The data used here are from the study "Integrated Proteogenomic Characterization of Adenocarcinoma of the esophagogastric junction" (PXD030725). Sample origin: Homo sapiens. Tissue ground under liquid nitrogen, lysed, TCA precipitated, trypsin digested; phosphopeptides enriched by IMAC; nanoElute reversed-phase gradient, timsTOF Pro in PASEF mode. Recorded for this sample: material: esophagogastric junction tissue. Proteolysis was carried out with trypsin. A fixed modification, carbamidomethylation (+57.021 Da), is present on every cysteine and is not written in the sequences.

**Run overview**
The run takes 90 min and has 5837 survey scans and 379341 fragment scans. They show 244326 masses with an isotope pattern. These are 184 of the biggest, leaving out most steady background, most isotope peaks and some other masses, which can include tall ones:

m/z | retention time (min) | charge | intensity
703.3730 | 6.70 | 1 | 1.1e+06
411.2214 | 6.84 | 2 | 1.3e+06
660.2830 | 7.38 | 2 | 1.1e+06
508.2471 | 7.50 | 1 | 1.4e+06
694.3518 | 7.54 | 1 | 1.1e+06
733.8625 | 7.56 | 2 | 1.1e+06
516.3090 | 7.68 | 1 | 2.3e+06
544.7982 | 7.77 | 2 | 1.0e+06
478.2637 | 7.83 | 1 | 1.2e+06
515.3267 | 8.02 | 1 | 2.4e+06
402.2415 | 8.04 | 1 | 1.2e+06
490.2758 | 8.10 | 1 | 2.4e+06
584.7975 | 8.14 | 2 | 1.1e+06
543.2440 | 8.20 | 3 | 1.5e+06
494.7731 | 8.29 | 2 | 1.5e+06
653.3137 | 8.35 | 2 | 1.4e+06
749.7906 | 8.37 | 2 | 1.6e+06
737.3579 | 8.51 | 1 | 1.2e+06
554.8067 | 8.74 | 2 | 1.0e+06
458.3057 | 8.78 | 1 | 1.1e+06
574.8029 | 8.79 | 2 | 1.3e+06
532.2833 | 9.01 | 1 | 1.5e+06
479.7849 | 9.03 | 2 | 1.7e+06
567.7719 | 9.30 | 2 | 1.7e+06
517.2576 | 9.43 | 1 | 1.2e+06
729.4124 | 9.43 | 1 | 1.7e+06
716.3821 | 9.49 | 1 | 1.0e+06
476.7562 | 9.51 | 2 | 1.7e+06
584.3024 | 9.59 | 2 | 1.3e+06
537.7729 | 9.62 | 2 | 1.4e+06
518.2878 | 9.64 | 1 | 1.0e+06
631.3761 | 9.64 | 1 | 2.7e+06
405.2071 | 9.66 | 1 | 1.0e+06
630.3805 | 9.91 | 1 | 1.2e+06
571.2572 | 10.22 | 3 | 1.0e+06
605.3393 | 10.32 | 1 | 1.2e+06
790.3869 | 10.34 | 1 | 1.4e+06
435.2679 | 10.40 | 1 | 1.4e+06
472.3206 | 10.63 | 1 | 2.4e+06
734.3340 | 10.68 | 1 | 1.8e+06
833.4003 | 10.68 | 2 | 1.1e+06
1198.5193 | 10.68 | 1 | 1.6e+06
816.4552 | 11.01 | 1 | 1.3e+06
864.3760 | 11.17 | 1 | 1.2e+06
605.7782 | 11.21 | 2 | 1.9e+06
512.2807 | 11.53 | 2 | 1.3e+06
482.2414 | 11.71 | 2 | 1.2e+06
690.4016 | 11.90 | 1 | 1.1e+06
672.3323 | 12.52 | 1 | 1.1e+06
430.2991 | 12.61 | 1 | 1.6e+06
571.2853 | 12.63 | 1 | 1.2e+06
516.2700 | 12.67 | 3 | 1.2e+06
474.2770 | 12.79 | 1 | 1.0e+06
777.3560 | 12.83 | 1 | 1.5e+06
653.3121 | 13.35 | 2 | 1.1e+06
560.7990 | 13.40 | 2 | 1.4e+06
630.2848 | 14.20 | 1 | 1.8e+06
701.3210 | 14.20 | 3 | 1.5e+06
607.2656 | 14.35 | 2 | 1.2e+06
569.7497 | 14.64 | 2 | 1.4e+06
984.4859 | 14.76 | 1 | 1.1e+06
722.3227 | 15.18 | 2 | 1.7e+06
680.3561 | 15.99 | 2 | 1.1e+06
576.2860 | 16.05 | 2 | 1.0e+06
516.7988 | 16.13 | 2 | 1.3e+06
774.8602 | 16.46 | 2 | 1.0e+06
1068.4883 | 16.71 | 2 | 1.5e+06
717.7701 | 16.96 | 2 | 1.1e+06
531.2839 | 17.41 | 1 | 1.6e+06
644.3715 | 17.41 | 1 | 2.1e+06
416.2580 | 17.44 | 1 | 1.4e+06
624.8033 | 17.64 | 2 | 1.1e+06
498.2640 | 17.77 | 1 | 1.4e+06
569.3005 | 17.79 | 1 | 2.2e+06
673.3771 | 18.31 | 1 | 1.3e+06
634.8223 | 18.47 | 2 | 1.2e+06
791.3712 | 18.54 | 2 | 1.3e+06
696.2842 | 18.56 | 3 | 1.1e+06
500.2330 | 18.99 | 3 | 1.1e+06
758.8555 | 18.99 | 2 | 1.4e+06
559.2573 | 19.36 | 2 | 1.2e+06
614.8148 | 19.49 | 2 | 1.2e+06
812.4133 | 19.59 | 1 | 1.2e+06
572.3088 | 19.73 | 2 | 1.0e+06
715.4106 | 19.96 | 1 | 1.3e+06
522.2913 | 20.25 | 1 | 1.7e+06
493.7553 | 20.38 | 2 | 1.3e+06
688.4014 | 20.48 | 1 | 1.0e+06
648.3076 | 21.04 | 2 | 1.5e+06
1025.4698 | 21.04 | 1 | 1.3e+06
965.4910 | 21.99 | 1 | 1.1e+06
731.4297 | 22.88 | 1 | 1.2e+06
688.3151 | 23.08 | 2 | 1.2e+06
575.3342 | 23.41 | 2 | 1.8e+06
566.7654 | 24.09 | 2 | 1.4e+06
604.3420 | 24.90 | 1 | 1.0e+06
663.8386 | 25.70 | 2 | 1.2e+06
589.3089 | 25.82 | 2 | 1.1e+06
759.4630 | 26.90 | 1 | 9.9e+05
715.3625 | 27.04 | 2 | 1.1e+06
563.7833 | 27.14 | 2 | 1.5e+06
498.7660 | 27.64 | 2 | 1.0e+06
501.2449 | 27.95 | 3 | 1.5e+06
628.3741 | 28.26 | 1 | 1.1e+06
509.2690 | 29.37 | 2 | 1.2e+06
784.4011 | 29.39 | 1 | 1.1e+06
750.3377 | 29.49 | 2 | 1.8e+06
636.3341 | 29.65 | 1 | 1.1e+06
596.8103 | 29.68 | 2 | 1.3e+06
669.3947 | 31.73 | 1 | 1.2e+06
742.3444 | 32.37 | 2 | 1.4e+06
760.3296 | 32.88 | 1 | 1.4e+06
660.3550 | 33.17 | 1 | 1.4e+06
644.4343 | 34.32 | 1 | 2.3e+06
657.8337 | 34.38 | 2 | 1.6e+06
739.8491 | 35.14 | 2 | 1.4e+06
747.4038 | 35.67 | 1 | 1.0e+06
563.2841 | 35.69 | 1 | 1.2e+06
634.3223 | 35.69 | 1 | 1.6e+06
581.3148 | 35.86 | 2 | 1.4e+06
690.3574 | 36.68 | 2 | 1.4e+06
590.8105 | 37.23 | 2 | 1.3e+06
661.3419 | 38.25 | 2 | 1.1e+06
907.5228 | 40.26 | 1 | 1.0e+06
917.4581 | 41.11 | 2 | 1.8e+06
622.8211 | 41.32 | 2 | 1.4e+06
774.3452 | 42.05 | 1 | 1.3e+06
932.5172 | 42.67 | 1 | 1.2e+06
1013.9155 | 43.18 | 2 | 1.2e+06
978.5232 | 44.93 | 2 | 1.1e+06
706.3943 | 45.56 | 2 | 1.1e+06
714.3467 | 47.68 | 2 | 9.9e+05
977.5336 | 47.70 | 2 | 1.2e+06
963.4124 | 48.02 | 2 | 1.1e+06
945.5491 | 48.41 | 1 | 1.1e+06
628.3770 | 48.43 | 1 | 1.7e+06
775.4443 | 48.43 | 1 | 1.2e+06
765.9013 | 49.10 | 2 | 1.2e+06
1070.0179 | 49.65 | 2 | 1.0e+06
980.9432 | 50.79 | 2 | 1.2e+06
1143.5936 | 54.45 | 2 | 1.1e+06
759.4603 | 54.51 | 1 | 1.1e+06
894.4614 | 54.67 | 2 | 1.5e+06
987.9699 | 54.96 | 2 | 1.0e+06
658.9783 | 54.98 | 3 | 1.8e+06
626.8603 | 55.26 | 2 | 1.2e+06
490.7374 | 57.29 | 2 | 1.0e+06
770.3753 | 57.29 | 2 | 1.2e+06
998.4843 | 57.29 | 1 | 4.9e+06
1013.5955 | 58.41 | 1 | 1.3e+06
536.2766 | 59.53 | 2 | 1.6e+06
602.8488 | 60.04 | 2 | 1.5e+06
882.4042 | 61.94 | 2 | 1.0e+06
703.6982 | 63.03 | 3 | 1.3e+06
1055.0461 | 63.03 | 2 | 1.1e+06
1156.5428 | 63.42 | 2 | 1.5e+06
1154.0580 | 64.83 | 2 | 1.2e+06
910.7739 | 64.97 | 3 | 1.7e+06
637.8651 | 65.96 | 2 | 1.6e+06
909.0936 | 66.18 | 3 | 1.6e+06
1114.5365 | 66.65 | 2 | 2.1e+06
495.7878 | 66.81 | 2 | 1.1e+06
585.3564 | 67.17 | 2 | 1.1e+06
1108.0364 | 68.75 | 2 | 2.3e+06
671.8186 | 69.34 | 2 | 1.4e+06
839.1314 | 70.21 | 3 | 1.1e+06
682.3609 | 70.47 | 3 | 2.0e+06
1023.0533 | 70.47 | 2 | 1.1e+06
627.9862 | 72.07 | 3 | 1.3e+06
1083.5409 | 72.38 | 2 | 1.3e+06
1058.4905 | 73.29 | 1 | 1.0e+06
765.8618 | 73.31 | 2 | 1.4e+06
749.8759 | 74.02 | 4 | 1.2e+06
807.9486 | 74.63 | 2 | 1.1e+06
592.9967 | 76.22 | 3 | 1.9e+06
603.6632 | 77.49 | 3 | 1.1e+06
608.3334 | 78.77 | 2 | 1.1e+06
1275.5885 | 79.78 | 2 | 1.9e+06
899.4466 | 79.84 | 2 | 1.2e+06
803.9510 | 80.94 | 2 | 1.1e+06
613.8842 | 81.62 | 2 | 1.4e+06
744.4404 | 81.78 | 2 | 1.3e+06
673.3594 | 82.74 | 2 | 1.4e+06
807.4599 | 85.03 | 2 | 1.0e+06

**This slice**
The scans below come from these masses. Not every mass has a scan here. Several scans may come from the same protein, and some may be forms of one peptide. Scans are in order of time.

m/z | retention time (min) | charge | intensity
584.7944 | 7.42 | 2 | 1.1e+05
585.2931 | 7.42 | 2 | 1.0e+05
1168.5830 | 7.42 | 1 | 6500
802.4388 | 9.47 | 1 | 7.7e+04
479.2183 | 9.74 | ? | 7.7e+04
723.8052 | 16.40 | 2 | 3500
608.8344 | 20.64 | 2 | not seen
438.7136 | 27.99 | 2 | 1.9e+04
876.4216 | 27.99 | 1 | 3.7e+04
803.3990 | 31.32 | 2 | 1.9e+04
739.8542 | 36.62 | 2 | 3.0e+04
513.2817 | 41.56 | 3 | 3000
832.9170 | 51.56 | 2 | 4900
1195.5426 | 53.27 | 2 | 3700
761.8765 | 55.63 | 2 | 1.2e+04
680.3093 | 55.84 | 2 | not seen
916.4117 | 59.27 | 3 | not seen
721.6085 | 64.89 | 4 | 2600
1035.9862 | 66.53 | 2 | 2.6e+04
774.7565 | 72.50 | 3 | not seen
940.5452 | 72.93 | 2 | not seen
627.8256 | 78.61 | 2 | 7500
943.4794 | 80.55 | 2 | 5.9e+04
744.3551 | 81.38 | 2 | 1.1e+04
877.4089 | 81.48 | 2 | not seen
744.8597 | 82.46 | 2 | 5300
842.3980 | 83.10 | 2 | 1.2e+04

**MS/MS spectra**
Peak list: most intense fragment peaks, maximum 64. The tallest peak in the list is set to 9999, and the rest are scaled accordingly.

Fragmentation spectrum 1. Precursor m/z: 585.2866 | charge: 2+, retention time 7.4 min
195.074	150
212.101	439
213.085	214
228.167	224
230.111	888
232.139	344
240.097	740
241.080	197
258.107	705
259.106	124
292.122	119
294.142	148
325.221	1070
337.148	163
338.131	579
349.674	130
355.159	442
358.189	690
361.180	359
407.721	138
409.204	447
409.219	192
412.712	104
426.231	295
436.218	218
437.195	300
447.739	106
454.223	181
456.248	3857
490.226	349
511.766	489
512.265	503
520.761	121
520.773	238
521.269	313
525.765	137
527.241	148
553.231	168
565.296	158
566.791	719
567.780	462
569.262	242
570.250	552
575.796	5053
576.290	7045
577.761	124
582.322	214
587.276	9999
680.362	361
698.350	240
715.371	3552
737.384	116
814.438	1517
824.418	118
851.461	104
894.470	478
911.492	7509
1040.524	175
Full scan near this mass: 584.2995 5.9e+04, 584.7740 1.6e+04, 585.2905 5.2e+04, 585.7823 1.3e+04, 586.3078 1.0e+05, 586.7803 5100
Peak annotations:
| m/z | ion |
|---|---|
| 232.139 | y2 +GR |
| 361.180 | y3 +E |
| 490.226 | y4 +E |
| 587.276 | y5 +P |
| 294.142 | y5^2+ |
| 715.371 | y6 +K |
| 358.189 | y6^2+ |
| 814.438 | y7 +V |
| 407.721 | y7^2+ |
| 911.492 | y8 +P |
| 456.248 | y8^2+ |
| 1040.524 | y9 +E |
| 520.773 | y9^2+ |
| 258.107 | b2 +QE |
| 355.159 | b3 +P |
| 454.223 | b4 +V |
| 582.322 | b5 +K |
| 569.262 | y5-H2O |
| 570.250 | y5-NH3 |
| 698.350 | y6-NH3 |
| 349.674 | y6-NH3^2+ |
| 894.470 | y8-NH3 |
| 447.739 | y8-NH3^2+ |
| 511.766 | y9-H2O^2+ |
| 240.097 | b2-H2O |
| 241.080 | b2-NH3 |
| 337.148 | b3-H2O |
| 338.131 | b3-NH3 |
| 436.218 | b4-H2O |
| 437.195 | b4-NH3 |
| 565.296 | b5-NH3 |
| 230.111 | a2 |
| 426.231 | a4 |
| 575.796 | p-H2O^2+ |
| 576.290 | p-NH3^2+ |
| 228.167 | VK internal |
| 325.221 | PVK internal |
| 680.362 | PVKPEE internal |
| 512.265 | y9-H2O^2+ iso1 |
Plausible peptides:
1. QEPVKPEEGR as its M+1 isotope: 0.90
Source protein: Transforming protein RhoA (RHOA, P61586)

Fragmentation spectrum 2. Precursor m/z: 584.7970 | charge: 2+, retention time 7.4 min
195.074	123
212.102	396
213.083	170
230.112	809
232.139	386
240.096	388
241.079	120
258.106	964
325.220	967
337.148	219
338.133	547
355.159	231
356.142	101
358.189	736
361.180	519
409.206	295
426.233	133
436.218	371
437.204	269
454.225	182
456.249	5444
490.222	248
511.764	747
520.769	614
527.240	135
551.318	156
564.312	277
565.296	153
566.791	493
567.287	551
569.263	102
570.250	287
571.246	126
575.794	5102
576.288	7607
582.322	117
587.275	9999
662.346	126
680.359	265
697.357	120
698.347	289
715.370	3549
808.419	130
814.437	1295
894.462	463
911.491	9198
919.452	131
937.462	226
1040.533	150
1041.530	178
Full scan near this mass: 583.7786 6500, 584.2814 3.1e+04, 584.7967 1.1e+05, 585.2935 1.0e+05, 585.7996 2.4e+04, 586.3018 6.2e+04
Peak annotations:
| m/z | ion |
|---|---|
| 232.139 | y2 +GR |
| 361.180 | y3 +E |
| 490.222 | y4 +E |
| 587.275 | y5 +P |
| 715.370 | y6 +K |
| 358.189 | y6^2+ |
| 814.437 | y7 +V |
| 911.491 | y8 +P |
| 456.249 | y8^2+ |
| 1040.533 | y9 +E |
| 520.769 | y9^2+ |
| 258.106 | b2 +QE |
| 355.159 | b3 +P |
| 454.225 | b4 +V |
| 582.322 | b5 +K |
| 808.419 | b7 +PE |
| 937.462 | b8 +E |
| 569.263 | y5-H2O |
| 570.250 | y5-NH3 |
| 697.357 | y6-H2O |
| 698.347 | y6-NH3 |
| 894.462 | y8-NH3 |
| 511.764 | y9-H2O^2+ |
| 240.096 | b2-H2O |
| 241.079 | b2-NH3 |
| 337.148 | b3-H2O |
| 338.133 | b3-NH3 |
| 436.218 | b4-H2O |
| 437.204 | b4-NH3 |
| 564.312 | b5-H2O |
| 565.296 | b5-NH3 |
| 662.346 | b6-NH3 |
| 919.452 | b8-H2O |
| 230.112 | a2 |
| 426.233 | a4 |
| 575.794 | p-H2O^2+ |
| 576.288 | p-NH3^2+ |
| 325.220 | PVK internal |
| 356.142 | PEE internal |
| 551.318 | PVKPE internal |
| 680.359 | PVKPEE internal |
| 1041.530 | y9 iso1 |
Plausible peptides:
1. QEPVKPEEGR: 0.99
Source protein: Transforming protein RhoA (RHOA, P61586)

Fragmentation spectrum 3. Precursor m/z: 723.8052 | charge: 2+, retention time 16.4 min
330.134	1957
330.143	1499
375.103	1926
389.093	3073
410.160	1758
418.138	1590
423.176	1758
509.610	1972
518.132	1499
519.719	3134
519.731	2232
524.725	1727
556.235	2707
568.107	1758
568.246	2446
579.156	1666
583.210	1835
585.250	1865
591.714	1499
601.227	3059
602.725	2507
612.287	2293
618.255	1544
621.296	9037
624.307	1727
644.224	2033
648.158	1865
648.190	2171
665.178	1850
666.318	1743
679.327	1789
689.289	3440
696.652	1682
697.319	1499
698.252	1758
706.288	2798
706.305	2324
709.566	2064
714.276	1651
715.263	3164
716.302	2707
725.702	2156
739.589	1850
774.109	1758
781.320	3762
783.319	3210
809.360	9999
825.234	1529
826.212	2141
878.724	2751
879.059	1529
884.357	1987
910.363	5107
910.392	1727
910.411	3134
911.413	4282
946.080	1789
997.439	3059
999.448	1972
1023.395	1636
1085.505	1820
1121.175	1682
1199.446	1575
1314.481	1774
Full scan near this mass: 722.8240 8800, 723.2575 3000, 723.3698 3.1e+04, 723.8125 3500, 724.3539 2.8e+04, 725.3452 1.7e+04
Peak annotations:
| m/z | ion |
|---|---|
| 809.360 | y6 |
| 910.411 | y7 +T |
| 997.439 | y8 +S |
Plausible peptides:
1. STSSSSTPTEFCR: 0.80
2. none of these: 0.20
Source protein: Adhesion G-protein coupled receptor G7 (ADGRG7, Q96K78), if the peptide is right

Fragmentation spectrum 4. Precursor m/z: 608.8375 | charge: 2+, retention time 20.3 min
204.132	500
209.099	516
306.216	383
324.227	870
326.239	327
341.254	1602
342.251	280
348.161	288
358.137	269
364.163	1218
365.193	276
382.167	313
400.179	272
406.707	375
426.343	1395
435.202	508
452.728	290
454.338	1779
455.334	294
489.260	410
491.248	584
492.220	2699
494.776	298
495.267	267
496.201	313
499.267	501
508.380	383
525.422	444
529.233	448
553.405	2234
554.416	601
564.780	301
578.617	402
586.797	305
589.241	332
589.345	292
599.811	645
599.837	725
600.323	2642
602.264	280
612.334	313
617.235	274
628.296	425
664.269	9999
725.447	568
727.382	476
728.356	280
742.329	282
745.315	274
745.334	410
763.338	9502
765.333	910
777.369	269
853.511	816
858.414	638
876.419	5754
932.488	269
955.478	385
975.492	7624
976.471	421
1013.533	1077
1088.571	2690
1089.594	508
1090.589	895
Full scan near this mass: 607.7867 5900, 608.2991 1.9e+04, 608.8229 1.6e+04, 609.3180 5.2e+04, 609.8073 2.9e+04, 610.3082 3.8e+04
Peak annotations:
| m/z | ion |
|---|---|
| 204.132 | y2 +GK |
| 364.163 | y3 +C |
| 435.202 | y4 +A |
| 492.220 | y5 +G |
| 664.269 | y7 +GD |
| 763.338 | y8 +V |
| 382.167 | y8^2+ |
| 876.419 | y9 +I |
| 975.492 | y10 +V |
| 1088.571 | y11 +L |
| 341.254 | b3 +KLV |
| 454.338 | b4 +I |
| 553.405 | b5 +V |
| 725.447 | b7 +GD |
| 853.511 | b9 +GA |
| 1013.533 | b10 +C |
| 589.241 | y6-H2O |
| 745.334 | y8-H2O |
| 858.414 | y9-H2O |
| 324.227 | b3-NH3 |
| 426.343 | a4 |
| 599.837 | p-H2O^2+ |
| 600.323 | p-NH3^2+ |
Plausible peptides:
1. KLVIVGDGACGK: 0.99
Source protein: Transforming protein RhoA (RHOA, P61586) (or a close relative)

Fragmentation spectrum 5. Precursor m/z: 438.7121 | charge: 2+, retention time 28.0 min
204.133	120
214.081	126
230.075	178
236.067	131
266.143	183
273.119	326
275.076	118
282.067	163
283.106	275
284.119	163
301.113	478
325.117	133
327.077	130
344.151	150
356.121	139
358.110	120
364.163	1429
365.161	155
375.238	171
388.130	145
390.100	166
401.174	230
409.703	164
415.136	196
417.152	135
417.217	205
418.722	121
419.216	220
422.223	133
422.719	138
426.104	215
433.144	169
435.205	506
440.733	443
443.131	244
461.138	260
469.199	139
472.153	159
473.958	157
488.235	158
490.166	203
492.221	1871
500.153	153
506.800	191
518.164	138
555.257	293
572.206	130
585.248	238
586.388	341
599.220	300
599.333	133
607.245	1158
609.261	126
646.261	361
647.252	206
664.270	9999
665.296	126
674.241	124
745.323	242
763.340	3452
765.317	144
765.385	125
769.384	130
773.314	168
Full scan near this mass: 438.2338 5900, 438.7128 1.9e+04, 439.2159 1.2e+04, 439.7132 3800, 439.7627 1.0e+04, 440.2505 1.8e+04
Compared with scan 4, the neutral mass is about 340.25 Da lighter. Recurring here: scan 4's y2, y3, y4, y5, y7 and y8.
Peak annotations:
| m/z | ion |
|---|---|
| 204.133 | y2 +GK |
| 364.163 | y3 +C |
| 435.205 | y4 +A |
| 492.221 | y5 +G |
| 607.245 | y6 +D |
| 664.270 | y7 +G |
| 763.340 | y8 +V |
| 646.261 | y7-H2O |
| 647.252 | y7-NH3 |
| 745.323 | y8-H2O |
| 230.075 | GDG internal |
| 301.113 | GDGA internal |
Plausible peptides:
1. IVGDGACGK: 0.99
Source protein: Transforming protein RhoA (RHOA, P61586) (or a close relative)

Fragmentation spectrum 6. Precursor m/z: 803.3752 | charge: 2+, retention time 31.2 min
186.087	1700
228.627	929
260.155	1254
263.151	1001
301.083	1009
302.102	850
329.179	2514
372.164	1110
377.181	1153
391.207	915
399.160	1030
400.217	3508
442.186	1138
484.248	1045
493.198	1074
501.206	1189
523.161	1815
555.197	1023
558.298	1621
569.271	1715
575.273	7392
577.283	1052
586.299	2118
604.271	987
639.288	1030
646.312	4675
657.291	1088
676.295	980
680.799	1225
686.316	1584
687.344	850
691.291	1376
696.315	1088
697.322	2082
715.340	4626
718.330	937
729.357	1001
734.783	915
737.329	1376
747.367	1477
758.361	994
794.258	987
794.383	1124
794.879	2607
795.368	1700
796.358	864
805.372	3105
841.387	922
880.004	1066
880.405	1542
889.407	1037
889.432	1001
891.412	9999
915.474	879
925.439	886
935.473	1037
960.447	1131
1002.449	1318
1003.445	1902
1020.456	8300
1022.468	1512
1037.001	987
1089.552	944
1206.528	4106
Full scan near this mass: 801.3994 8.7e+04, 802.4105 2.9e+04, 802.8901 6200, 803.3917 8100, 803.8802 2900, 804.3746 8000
Peak annotations:
| m/z | ion |
|---|---|
| 377.181 | y3 +DSR |
| 575.273 | y5 +PT |
| 646.312 | y6 +A |
| 747.367 | y7 +T |
| 891.412 | y9 +SG |
| 1020.456 | y10 +E |
| 1206.528 | y11 +W |
| 639.288 | y12^2+ +A |
| 696.315 | y13^2+ +N |
| 329.179 | b3 +TLN |
| 400.217 | b4 +A |
| 586.299 | b5 +W |
| 715.340 | b6 +E |
| 960.447 | b9 +SGT |
| 729.357 | y7-H2O |
| 1002.449 | y10-H2O |
| 1003.445 | y10-NH3 |
| 569.271 | b5-NH3 |
| 697.322 | b6-H2O |
| 841.387 | b8-H2O |
| 558.298 | a5 |
| 687.344 | a6 |
| 794.383 | p-H2O^2+ |
| 794.879 | p-NH3^2+ |
| 186.087 | NA internal |
| 372.164 | NAW internal |
| 501.206 | NAWE internal |
Plausible peptides:
1. TLNAWESGTAPTDSR: 0.99
Source protein: Oxysterol-binding protein 1 (OSBP, P22059)

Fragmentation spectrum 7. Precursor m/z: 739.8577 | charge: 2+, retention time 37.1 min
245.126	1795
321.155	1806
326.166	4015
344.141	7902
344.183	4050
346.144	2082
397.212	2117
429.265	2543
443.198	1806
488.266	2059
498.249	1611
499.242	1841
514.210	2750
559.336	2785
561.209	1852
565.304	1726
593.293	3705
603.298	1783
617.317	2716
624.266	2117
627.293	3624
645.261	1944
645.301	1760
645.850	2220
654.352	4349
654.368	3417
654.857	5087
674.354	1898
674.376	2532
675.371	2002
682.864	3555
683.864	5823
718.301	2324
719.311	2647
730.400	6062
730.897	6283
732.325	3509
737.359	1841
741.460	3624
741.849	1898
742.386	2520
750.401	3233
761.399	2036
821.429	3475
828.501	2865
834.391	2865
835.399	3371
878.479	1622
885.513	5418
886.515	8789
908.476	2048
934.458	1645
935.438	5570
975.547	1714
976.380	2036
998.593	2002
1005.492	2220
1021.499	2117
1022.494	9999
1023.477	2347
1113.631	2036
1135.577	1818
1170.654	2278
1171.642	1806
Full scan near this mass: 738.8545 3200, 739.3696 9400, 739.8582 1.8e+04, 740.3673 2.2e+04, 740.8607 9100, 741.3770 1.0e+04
Peak annotations:
| m/z | ion |
|---|---|
| 559.336 | y5 |
| 674.376 | y6 +N[+0.9840] |
| 834.391 | y7 +C |
| 935.438 | y8 +T |
| 344.141 | b3 +VED |
| 645.301 | b6 +LST |
| 627.293 | b6-H2O |
Plausible peptides:
1. VEDLSTCN[+0.9840]DLIAK: 0.90
Source protein: Oxysterol-binding protein 1 (OSBP, P22059)

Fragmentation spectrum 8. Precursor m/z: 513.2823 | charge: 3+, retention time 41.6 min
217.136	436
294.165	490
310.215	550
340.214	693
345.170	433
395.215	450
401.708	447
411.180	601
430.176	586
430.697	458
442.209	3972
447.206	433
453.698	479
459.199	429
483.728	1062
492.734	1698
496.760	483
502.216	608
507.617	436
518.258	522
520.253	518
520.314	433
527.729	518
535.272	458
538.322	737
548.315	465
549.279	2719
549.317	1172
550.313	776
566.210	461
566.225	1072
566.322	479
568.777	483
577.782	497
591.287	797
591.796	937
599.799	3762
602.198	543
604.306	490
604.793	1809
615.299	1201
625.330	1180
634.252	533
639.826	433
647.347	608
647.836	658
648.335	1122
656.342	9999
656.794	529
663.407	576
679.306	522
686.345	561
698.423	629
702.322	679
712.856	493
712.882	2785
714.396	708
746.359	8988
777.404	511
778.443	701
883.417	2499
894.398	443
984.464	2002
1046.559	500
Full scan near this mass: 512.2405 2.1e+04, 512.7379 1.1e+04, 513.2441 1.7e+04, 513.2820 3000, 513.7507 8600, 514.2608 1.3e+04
Peak annotations:
| m/z | ion |
|---|---|
| 345.170 | y6^2+ |
| 746.359 | y7 +G |
| 883.417 | y8 +H |
| 442.209 | y8^2+ |
| 984.464 | y9 +T |
| 492.734 | y9^2+ |
| 549.279 | y10^2+ +L |
| 599.799 | y11^2+ +T |
| 656.342 | y12^2+ +L |
| 712.882 | y13^2+ +I |
| 483.728 | y9-H2O^2+ |
| 591.287 | y11-NH3^2+ |
| 647.347 | y12-H2O^2+ |
| 647.836 | y12-NH3^2+ |
| 507.617 | p-NH3^3+ |
Plausible peptides:
1. LILTLTHGT[-18.0106]AVCTR: 0.70
2. LILTLTHGTAVCT[-18.0106]R: 0.15
3. none of these: 0.15
Positional isomers that this scan does not fully resolve.
Source protein: Fatty acid-binding protein, heart (FABP3, P05413)

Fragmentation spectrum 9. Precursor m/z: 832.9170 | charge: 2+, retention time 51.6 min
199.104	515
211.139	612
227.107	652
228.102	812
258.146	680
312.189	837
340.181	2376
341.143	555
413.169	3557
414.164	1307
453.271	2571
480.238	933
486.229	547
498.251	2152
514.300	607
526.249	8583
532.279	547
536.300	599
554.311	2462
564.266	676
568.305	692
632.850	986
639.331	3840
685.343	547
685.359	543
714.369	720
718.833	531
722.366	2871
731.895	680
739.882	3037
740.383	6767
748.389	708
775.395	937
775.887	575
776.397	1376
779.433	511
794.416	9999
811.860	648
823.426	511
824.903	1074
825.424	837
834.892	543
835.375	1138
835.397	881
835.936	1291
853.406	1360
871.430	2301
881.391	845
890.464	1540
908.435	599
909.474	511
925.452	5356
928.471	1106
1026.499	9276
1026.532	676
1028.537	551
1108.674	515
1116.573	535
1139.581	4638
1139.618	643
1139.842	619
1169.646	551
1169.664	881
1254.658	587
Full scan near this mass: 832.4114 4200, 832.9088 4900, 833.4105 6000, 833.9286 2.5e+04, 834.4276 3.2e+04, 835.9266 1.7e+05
Peak annotations:
| m/z | ion |
|---|---|
| 794.416 | y7 |
| 925.452 | y8 +M |
| 1026.499 | y9 +T |
| 1139.581 | y10 +I |
| 739.882 | y13^2+ +PEI |
| 775.395 | y14^2+ +A |
| 413.169 | b4 |
| 526.249 | b5 +I |
| 639.331 | b6 +I |
| 740.383 | b7 +T |
| 871.430 | b8 +M |
| 776.397 | y7-H2O |
| 908.435 | y8-NH3 |
| 722.366 | b7-H2O |
| 853.406 | b8-H2O |
| 498.251 | a5 |
| 341.143 | PEN internal |
| 453.271 | PEII internal |
| 685.359 | PEIITM internal |
Plausible peptides:
1. DAPEIITMPENLGHK: 0.99
Source protein: Oxysterol-binding protein 1 (OSBP, P22059)

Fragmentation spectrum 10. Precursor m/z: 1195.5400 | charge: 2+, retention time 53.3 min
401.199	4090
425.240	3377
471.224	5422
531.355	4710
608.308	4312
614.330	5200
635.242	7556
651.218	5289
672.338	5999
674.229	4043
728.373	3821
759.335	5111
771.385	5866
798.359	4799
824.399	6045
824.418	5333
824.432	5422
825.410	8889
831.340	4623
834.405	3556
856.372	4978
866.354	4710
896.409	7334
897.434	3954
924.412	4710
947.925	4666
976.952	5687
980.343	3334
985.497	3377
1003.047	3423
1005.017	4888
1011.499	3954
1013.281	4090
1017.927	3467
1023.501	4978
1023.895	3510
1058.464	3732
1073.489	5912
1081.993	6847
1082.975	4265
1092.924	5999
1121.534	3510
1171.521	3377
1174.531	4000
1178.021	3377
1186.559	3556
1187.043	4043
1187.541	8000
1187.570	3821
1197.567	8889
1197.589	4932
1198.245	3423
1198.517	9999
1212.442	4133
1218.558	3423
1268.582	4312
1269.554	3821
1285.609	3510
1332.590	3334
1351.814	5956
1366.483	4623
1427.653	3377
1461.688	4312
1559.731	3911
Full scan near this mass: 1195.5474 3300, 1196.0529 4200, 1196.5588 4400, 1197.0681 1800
Peak annotations:
| m/z | ion |
|---|---|
| 614.330 | y5 |
| 728.373 | y6 +N |
| 1218.558 | y10 |
| 1559.731 | y13 +INN |
| 1081.993 | y19^2+ |
| 831.340 | b8 |
| 1058.464 | b10 +IN |
| 1285.609 | b12 +NI |
| 771.385 | y13-H2O^2+ |
| 1073.489 | y19-NH3^2+ |
| 1268.582 | b12-NH3 |
| 1186.559 | p-H2O^2+ |
| 1187.043 | p-NH3^2+ |
| 1187.541 | p-NH3^2+ iso1 |
Plausible peptides:
1. NLQTSDGDINNIDFDNNDIPR: 0.90
Source protein: Adhesion G-protein coupled receptor G7 (ADGRG7, Q96K78)

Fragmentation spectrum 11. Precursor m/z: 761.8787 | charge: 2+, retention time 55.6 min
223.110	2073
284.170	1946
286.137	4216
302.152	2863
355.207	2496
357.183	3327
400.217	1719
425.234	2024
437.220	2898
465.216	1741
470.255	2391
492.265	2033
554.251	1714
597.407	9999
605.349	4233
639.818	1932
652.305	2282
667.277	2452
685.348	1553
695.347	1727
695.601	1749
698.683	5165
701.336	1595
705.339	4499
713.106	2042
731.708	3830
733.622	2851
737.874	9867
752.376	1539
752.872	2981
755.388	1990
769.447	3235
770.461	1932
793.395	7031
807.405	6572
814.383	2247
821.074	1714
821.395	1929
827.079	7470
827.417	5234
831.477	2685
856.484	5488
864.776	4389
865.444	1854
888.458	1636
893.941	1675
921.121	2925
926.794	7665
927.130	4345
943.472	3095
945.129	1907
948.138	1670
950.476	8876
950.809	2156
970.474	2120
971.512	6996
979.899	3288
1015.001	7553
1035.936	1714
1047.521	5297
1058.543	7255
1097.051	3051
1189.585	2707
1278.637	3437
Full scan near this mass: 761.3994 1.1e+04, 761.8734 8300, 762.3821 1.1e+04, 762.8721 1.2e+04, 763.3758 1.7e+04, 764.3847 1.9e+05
Peak annotations:
| m/z | ion |
|---|---|
| 597.407 | y5 |
| 769.447 | y7 +GD |
| 856.484 | y8 +S |
| 971.512 | y9 +D |
| 1058.543 | y10 +S |
| 1278.637 | y12 +GY |
| 639.818 | y12^2+ |
| 705.339 | y13^2+ +M |
| 302.152 | b3 +LMG |
| 465.216 | b4 +Y |
| 667.277 | b6 +SD |
| 437.220 | a4 |
| 752.872 | p-H2O^2+ |
Plausible peptides:
1. LMGYSDSGDPVLLR: 0.99
Source protein: N-acylglucosamine 2-epimerase (RENBP, P51606)

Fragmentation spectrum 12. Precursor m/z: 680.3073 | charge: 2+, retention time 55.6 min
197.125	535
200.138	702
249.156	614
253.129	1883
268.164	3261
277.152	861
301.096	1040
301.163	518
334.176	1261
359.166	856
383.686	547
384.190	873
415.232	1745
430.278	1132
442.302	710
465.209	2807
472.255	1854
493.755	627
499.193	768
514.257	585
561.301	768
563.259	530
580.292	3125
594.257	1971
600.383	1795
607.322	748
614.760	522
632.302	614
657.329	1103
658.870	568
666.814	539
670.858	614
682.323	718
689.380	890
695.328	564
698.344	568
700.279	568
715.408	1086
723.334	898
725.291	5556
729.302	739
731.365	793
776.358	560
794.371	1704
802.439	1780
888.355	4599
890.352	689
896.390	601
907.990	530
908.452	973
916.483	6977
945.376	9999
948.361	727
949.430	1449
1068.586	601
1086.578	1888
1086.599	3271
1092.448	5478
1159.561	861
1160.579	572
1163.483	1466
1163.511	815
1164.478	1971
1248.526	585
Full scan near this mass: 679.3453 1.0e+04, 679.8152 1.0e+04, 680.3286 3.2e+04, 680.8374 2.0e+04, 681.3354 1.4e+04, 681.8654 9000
Peak annotations:
| m/z | ion |
|---|---|
| 465.209 | y4 |
| 594.257 | y5 +E |
| 725.291 | y6 +M |
| 888.355 | y7 +Y |
| 945.376 | y8 +G |
| 1092.448 | y9 +F |
| 1163.483 | y10 +A |
| 197.125 | b2 +[+26.0157]-IG |
| 268.164 | b3 +A |
| 415.232 | b4 +F |
| 472.255 | b5 +G |
| 200.138 | y2-H2O |
| 1164.478 | y10 iso1 |
Plausible peptides:
1. [+26.0157]-IGAFGYMECSAK: 0.90
Source protein: Transforming protein RhoA (RHOA, P61586)

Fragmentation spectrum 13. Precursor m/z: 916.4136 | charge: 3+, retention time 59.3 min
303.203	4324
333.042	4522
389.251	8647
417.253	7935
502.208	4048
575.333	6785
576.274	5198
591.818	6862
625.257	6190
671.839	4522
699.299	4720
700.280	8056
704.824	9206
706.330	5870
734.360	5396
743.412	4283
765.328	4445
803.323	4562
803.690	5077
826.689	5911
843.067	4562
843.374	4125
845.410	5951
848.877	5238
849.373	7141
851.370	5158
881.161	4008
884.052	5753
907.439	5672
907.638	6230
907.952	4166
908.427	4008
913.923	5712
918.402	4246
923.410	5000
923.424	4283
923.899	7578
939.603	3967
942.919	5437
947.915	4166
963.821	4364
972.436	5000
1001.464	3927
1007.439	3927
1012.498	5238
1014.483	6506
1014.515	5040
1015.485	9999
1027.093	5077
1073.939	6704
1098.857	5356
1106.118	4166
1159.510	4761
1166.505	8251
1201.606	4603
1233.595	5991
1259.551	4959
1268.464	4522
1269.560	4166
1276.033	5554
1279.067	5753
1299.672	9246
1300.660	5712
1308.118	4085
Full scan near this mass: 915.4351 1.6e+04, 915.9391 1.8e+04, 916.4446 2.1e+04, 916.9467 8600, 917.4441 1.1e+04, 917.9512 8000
Peak annotations:
| m/z | ion |
|---|---|
| 1014.483 | y9 |
| 576.274 | y10^2+ +H |
| 704.824 | y12^2+ +QE |
| 942.919 | y16^2+ |
| 1007.439 | y17^2+ +E |
| 826.689 | y20^3+ +FWM |
| 417.253 | b4 |
| 734.360 | b6 +WM |
| 845.410 | b7-H2O |
Plausible peptides:
1. VVAFWMEHSHDQEHGGFFTCLGR: 0.90
Source protein: N-acylglucosamine 2-epimerase (RENBP, P51606)

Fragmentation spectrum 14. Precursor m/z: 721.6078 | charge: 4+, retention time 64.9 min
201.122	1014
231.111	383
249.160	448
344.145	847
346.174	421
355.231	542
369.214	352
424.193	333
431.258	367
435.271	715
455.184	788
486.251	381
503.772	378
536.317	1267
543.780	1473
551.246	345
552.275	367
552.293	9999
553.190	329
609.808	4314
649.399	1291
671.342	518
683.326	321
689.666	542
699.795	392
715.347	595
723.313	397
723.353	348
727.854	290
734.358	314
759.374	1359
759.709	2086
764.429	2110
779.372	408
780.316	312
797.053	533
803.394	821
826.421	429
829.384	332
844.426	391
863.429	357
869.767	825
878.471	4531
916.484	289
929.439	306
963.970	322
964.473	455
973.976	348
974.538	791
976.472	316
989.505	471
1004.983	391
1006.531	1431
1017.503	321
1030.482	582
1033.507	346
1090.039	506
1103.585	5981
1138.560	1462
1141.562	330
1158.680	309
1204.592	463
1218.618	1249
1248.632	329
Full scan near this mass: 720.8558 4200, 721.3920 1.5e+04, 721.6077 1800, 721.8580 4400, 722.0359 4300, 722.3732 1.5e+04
Peak annotations:
| m/z | ion |
|---|---|
| 734.358 | y5 |
| 829.384 | y13^2+ |
| 1004.983 | y16^2+ +TIH |
| 1033.507 | y17^2+ +G |
| 1090.039 | y18^2+ +L |
| 1138.560 | y19^2+ +P |
| 759.374 | y19^3+ |
| 869.767 | y22^3+ +SIM |
| 346.174 | b3-H2O |
| 249.160 | a2 |
| 759.709 | y19^3+ iso1 |
Plausible peptides:
1. YLSIMPLGTIHCIFHATGHHYTWK: 0.90
Source protein: Oxysterol-binding protein 1 (OSBP, P22059)

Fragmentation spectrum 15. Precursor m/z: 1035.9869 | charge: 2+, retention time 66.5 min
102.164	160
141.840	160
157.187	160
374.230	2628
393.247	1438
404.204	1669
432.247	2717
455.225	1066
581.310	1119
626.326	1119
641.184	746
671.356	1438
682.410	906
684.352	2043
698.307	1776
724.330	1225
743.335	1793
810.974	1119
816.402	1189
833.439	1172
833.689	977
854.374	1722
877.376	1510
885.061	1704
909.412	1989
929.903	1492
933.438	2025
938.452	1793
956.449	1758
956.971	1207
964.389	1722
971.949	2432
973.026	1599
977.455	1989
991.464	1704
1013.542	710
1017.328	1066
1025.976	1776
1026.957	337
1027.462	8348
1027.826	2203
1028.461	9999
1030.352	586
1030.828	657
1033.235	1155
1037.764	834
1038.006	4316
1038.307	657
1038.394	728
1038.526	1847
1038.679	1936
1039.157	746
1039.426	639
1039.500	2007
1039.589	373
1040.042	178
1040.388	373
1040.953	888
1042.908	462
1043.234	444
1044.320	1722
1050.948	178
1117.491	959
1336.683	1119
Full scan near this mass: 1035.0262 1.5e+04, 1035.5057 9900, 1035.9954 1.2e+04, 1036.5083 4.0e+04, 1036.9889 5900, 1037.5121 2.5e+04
Peak annotations: no ion series assigned
Plausible peptides: no peptide assigned

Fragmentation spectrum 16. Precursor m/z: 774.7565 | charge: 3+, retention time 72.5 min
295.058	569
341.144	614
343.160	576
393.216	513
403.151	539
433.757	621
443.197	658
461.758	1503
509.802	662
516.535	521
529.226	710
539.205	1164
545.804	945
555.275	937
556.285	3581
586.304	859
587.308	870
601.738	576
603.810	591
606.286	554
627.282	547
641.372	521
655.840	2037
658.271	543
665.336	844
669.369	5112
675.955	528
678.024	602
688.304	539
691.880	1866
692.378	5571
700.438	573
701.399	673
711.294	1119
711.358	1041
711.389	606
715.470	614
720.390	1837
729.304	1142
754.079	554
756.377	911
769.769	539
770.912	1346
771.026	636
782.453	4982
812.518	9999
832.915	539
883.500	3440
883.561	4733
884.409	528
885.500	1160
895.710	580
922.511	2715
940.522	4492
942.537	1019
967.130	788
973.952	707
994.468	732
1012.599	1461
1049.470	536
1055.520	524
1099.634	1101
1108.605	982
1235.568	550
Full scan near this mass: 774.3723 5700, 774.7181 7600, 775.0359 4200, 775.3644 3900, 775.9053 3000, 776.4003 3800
Peak annotations:
| m/z | ion |
|---|---|
| 715.470 | y7 |
| 812.518 | y8 +P |
| 883.561 | y9 +A |
| 1012.599 | y10 +E |
| 1099.634 | y11 +S |
| 691.880 | y14^2+ +PAD |
| 720.390 | y15^2+ +G |
| 770.912 | y16^2+ +T |
| 443.197 | b4 |
| 556.285 | b5 +I |
| 669.369 | b6 +L |
| 782.453 | b7 +L |
| 883.500 | b8 +T |
| 940.522 | b9 +G |
| 1108.605 | b11 +PA |
| 655.840 | b13^2+ +DS |
| 832.915 | b17^2+ |
| 711.389 | y15-H2O^2+ |
| 922.511 | b9-H2O |
| 461.758 | b9-H2O^2+ |
| 545.804 | b11-H2O^2+ |
| 711.358 | b14-H2O^2+ |
| 641.372 | a6 |
| 341.144 | GPAD internal |
Plausible peptides:
1. HAAYILLTGPADSEAPGLVSVIK: 0.99
Source protein: Protein FAM234A (FAM234A, Q9H0X4)

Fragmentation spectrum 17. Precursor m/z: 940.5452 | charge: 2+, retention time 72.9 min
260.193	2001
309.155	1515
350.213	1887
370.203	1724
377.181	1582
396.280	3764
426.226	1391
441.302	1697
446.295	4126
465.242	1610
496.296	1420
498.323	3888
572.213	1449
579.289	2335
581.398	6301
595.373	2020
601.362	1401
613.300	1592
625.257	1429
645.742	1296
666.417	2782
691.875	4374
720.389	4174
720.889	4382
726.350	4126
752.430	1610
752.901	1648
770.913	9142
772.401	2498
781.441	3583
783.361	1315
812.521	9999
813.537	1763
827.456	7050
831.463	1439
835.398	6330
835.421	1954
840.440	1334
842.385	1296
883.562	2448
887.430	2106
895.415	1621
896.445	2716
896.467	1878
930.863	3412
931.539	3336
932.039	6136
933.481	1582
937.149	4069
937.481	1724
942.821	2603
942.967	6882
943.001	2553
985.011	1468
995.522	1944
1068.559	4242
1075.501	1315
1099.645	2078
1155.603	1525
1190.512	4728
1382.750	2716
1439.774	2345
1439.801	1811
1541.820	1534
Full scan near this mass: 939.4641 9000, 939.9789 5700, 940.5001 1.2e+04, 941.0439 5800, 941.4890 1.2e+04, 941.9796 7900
Relative to scan 16, the neutral mass is about 442.17 Da lighter. The peaks in common include that scan's y8, y9, y11, y14^2+, y15^2+ and y16^2+. Shifted by that mass: scan 16's b11 to 666.417 (b7 here).
Peak annotations:
| m/z | ion |
|---|---|
| 260.193 | y2 +IK |
| 446.295 | y4 +SV |
| 812.521 | y8 |
| 883.562 | y9 +A |
| 1099.645 | y11 +SE |
| 1382.750 | y14 +PAD |
| 691.875 | y14^2+ |
| 1439.774 | y15 +G |
| 720.389 | y15^2+ |
| 770.913 | y16^2+ +T |
| 827.456 | y17^2+ +L |
| 441.302 | b4 |
| 498.323 | b5 +G |
| 595.373 | b6 +P |
| 666.417 | b7 +A |
| 781.441 | b8 +D |
| 1068.559 | b11 +SEA |
| 931.539 | p-H2O^2+ |
| 932.039 | p-NH3^2+ |
| 720.889 | y15^2+ iso1 |
Plausible peptides:
1. ILLTGPADSEAPGLVSVIK: 0.99
Source protein: Protein FAM234A (FAM234A, Q9H0X4)

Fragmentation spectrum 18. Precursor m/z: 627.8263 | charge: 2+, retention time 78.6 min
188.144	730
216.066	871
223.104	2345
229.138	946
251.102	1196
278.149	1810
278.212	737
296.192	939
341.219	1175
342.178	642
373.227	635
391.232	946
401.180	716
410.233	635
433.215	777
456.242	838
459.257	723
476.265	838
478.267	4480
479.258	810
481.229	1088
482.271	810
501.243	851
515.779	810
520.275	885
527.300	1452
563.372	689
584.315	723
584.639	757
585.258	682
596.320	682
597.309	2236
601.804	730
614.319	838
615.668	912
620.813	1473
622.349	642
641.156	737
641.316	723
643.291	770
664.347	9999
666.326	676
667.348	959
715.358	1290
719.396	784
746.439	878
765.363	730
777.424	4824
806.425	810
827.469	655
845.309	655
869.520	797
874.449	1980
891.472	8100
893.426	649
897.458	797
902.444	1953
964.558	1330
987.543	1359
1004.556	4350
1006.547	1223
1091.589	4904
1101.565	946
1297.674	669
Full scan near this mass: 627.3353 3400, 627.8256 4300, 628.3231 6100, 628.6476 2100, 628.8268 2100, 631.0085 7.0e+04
Peak annotations:
| m/z | ion |
|---|---|
| 278.149 | y2 +MK |
| 391.232 | y3 +I |
| 478.267 | y4 +S |
| 664.347 | y5 +W |
| 777.424 | y6 +L |
| 891.472 | y7 +N |
| 1004.556 | y8 +L |
| 1091.589 | y9 +S |
| 251.102 | b2 +YS |
| 373.227 | y3-H2O |
| 874.449 | y7-NH3 |
| 223.104 | a2 |
| 341.219 | LNL internal |
| 501.243 | NLWS internal |
Plausible peptides:
1. YSLNLWSIMK: 0.99
Source protein: Oxysterol-binding protein 1 (OSBP, P22059) (or a close relative)

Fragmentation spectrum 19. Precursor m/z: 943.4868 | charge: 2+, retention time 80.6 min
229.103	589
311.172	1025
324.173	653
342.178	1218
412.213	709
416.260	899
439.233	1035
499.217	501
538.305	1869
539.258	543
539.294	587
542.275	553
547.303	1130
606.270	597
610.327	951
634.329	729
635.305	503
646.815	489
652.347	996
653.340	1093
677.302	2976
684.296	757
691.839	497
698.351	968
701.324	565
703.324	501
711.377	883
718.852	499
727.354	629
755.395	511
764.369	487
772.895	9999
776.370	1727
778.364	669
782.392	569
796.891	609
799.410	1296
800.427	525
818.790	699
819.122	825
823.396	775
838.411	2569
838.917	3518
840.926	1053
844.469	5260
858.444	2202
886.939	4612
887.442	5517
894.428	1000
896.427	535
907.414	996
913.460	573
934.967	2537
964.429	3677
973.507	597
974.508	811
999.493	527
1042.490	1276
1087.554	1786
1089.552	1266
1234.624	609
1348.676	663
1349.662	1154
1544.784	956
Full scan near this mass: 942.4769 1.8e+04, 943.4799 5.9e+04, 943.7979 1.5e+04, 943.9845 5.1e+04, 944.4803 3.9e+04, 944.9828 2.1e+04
Peak annotations:
| m/z | ion |
|---|---|
| 416.260 | y3 +LQR |
| 547.303 | y4 +M |
| 634.329 | y5 +S |
| 844.469 | y7 +PL |
| 973.507 | y8 +E |
| 1087.554 | y9 +N |
| 1234.624 | y10 +F |
| 1348.676 | y11 +N |
| 1544.784 | y13 +PV |
| 772.895 | y13^2+ |
| 838.411 | y14^2+ +M |
| 886.939 | y15^2+ +P |
| 342.178 | b3 +IPM |
| 439.233 | b4 +P |
| 538.305 | b5 +V |
| 652.347 | b6 +N |
| 799.410 | b7 +F |
| 913.460 | b8 +N |
| 1042.490 | b9 +E |
| 324.173 | b3-H2O |
| 782.392 | b7-NH3 |
| 896.427 | b8-NH3 |
| 934.967 | p-NH3^2+ |
| 311.172 | PVN internal |
| 701.324 | PVNFNE internal |
| 838.917 | y14^2+ iso1 |
| 887.442 | y15^2+ iso1 |
Plausible peptides:
1. IPMPVNFNEPLSMLQR: 0.99
Source protein: Oxysterol-binding protein 1 (OSBP, P22059) (or a close relative)

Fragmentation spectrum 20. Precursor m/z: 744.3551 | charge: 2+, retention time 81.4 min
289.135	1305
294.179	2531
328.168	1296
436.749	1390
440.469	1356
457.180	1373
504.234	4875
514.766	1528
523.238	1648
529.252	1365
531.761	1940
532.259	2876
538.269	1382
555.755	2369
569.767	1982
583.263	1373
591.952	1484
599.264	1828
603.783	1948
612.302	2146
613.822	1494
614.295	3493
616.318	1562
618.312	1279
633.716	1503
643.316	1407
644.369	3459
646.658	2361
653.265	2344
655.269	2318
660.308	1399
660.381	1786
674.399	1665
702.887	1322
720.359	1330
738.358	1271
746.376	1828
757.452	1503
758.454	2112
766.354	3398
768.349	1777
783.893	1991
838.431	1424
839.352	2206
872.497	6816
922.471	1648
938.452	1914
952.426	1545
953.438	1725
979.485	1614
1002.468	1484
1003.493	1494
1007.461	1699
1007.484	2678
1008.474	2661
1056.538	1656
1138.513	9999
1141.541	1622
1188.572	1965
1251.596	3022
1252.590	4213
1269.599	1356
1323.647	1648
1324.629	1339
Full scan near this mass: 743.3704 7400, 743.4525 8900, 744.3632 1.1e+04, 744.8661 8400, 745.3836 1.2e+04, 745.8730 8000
Peak annotations:
| m/z | ion |
|---|---|
| 768.349 | y7 |
| 1002.468 | y9 +PH |
| 1188.572 | y10 +W |
| 720.359 | b5 |
| 1007.484 | b8 +SEA |
| 504.234 | b8^2+ |
| 1138.513 | b9 +M |
| 569.767 | b9^2+ |
| 1251.596 | b10 +I |
| 653.265 | PHSEAM internal |
| 1252.590 | b10 iso1 |
Plausible peptides:
1. LWWPHSEAMIAF: 0.98
Source protein: N-acylglucosamine 2-epimerase (RENBP, P51606)

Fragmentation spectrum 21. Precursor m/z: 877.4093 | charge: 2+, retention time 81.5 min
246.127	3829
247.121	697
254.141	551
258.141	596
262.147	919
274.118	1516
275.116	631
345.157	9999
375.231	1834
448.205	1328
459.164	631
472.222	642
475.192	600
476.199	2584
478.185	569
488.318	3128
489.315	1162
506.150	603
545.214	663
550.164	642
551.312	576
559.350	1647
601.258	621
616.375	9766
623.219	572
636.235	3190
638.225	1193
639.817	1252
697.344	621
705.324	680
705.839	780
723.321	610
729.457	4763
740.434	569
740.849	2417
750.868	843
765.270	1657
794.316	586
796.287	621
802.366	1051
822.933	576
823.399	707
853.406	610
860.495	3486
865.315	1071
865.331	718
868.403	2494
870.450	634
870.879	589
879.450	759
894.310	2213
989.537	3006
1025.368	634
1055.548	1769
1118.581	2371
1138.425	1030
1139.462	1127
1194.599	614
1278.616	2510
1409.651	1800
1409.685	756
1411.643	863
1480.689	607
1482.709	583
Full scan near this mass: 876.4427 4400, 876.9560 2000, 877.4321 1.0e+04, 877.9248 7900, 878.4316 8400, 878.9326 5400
Peak annotations:
| m/z | ion |
|---|---|
| 262.147 | y2 +SR |
| 375.231 | y3 +L |
| 488.318 | y4 +L |
| 559.350 | y5 +A |
| 616.375 | y6 +G |
| 729.457 | y7 +L |
| 860.495 | y8 +M |
| 989.537 | y9 +E |
| 1118.581 | y10 +E |
| 1278.616 | y11 +C |
| 639.817 | y11^2+ |
| 1409.651 | y12 +M |
| 705.324 | y12^2+ |
| 1480.689 | y13 +A |
| 740.849 | y13^2+ |
| 274.118 | b2 +CL |
| 345.157 | b3 +A |
| 476.199 | b4 +M |
| 636.235 | b5 +C |
| 765.270 | b6 +E |
| 894.310 | b7 +E |
| 1025.368 | b8 +M |
| 1138.425 | b9 +L |
| 246.127 | a2 |
| 448.205 | a4 |
| 868.403 | p-H2O^2+ |
| 550.164 | MCEE internal |
Plausible peptides:
1. CLAMCEEMLGALLSR: 0.99
Source protein: N-acylglucosamine 2-epimerase (RENBP, P51606)

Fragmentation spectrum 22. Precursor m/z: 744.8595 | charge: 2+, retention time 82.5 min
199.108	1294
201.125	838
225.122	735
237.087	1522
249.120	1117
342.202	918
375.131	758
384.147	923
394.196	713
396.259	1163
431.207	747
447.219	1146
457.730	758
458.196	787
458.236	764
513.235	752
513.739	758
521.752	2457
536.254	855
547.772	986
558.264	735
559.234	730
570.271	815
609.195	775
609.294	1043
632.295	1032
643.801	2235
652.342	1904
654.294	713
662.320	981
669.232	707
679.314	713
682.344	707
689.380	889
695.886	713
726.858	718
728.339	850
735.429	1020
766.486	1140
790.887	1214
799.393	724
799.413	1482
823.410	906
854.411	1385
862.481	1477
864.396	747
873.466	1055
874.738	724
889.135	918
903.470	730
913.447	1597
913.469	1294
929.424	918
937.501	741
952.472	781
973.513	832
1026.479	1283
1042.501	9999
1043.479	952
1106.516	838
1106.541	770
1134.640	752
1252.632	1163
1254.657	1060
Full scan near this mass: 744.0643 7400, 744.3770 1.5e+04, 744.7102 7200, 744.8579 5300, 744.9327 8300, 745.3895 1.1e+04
Compared with scan 19, the neutral mass is about 397.25 Da lighter. The peaks in common include that scan's b6, b7, b8 and b9. Moved by the same mass: that scan's y7 to 447.219 (y4 here).
Peak annotations:
| m/z | ion |
|---|---|
| 237.087 | y2 +SM |
| 447.219 | y4 +PL |
| 652.342 | b6 |
| 799.413 | b7 +F |
| 913.469 | b8 +N |
| 1042.501 | b9 +E |
| 1252.632 | b11 +PL |
| 558.264 | y5-H2O |
| 458.236 | PVNF internal |
Plausible peptides:
1. IPMPVNFNEPLSM: 0.70
2. none of these: 0.30
Source protein: Oxysterol-binding protein 1 (OSBP, P22059) (or a close relative), if the peptide is right

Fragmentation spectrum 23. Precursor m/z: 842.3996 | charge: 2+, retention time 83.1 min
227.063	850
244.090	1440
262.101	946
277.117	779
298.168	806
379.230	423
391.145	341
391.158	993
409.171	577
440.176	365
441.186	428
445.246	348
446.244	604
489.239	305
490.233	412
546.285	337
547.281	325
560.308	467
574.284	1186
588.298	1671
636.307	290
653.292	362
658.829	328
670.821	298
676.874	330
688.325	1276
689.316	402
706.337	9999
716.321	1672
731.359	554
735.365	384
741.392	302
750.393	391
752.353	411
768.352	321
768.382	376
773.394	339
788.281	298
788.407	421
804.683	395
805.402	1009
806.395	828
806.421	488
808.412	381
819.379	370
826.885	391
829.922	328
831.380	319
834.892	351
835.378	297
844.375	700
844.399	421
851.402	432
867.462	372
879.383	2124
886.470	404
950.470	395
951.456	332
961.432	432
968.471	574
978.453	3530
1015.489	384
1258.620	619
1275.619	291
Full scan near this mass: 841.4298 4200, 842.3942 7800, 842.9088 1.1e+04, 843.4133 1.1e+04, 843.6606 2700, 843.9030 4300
Peak annotations:
| m/z | ion |
|---|---|
| 262.101 | y2 +EN |
| 409.171 | y3 +F |
| 706.337 | y6 +PTV |
| 805.402 | y7 +V |
| 968.471 | y8 +Y |
| 244.090 | b2 +DQ |
| 391.158 | b3 +F |
| 716.321 | b6 +PEV |
| 879.383 | b7 +Y |
| 978.453 | b8 +V |
| 1275.619 | b11 +PTV |
| 490.233 | y4-H2O |
| 688.325 | y6-H2O |
| 689.316 | y6-NH3 |
| 950.470 | y8-H2O |
| 227.063 | b2-NH3 |
| 961.432 | b8-NH3 |
| 277.117 | FE internal |
| 574.284 | PTVFE internal |
| 588.298 | PEVYV internal |
Plausible peptides:
1. DQFPEVYVPTVFEN: 0.99
Source protein: Transforming protein RhoA (RHOA, P61586) (or a close relative)

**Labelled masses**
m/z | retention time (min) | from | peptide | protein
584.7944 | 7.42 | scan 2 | QEPVKPEEGR | RHOA
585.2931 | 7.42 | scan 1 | QEPVKPEEGR as its M+1 isotope | RHOA
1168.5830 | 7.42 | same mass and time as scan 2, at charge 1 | QEPVKPEEGR | RHOA
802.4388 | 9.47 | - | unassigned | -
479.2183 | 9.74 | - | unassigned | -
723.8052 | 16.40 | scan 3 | STSSSSTPTEFCR (uncertain) | ADGRG7, if the peptide is right
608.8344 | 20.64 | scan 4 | KLVIVGDGACGK | RHOA (or a close relative)
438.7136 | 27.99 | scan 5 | IVGDGACGK | RHOA (or a close relative)
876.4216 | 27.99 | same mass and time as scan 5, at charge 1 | IVGDGACGK | RHOA (or a close relative)
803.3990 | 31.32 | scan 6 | TLNAWESGTAPTDSR | OSBP
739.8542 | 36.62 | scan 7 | VEDLSTCN[+0.9840]DLIAK | OSBP
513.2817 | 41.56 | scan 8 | LILTLTHGT[-18.0106]AVCTR (site uncertain) | FABP3
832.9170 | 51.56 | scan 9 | DAPEIITMPENLGHK | OSBP
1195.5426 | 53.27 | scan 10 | NLQTSDGDINNIDFDNNDIPR | ADGRG7
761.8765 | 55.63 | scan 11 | LMGYSDSGDPVLLR | RENBP
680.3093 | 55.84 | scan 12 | [+26.0157]-IGAFGYMECSAK | RHOA
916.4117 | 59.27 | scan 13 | VVAFWMEHSHDQEHGGFFTCLGR | RENBP
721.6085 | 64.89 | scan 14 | YLSIMPLGTIHCIFHATGHHYTWK | OSBP
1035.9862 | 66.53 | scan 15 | unassigned | -
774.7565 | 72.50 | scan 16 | HAAYILLTGPADSEAPGLVSVIK | FAM234A
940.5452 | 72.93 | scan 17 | ILLTGPADSEAPGLVSVIK | FAM234A
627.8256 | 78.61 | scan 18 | YSLNLWSIMK | OSBP (or a close relative)
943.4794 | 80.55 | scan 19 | IPMPVNFNEPLSMLQR | OSBP (or a close relative)
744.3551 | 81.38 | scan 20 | LWWPHSEAMIAF | RENBP
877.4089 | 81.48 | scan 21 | CLAMCEEMLGALLSR | RENBP
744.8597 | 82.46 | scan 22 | IPMPVNFNEPLSM (uncertain) | OSBP (or a close relative), if the peptide is right
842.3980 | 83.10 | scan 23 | DQFPEVYVPTVFEN | RHOA (or a close relative)

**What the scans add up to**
- Scans 1, 2, 4, 5, 12 and 23: 5 peptides of Transforming protein RhoA (RHOA, P61586). These scans cover residues 7-18, 28-41, 136-145 and 151-162 of its 193 residues. 3 of the peptides could also come from a close relative.
- Scans 6, 7, 9, 14, 18 and 19: 6 peptides of Oxysterol-binding protein 1 (OSBP, P22059). These scans cover residues 218-230, 361-375, 415-424, 434-449, 553-576 and 702-716 of its 807 residues. 2 of the peptides could also come from a close relative. Scan 22 may belong here too.
- Scans 11, 13, 20 and 21: 4 peptides of N-acylglucosamine 2-epimerase (RENBP, P51606). These scans cover residues 32-54, 322-347 and 396-410 of its 427 residues.
- Scans 16 and 17: 2 peptides of Protein FAM234A (FAM234A, Q9H0X4). These scans cover residues 491-513 of its 552 residues.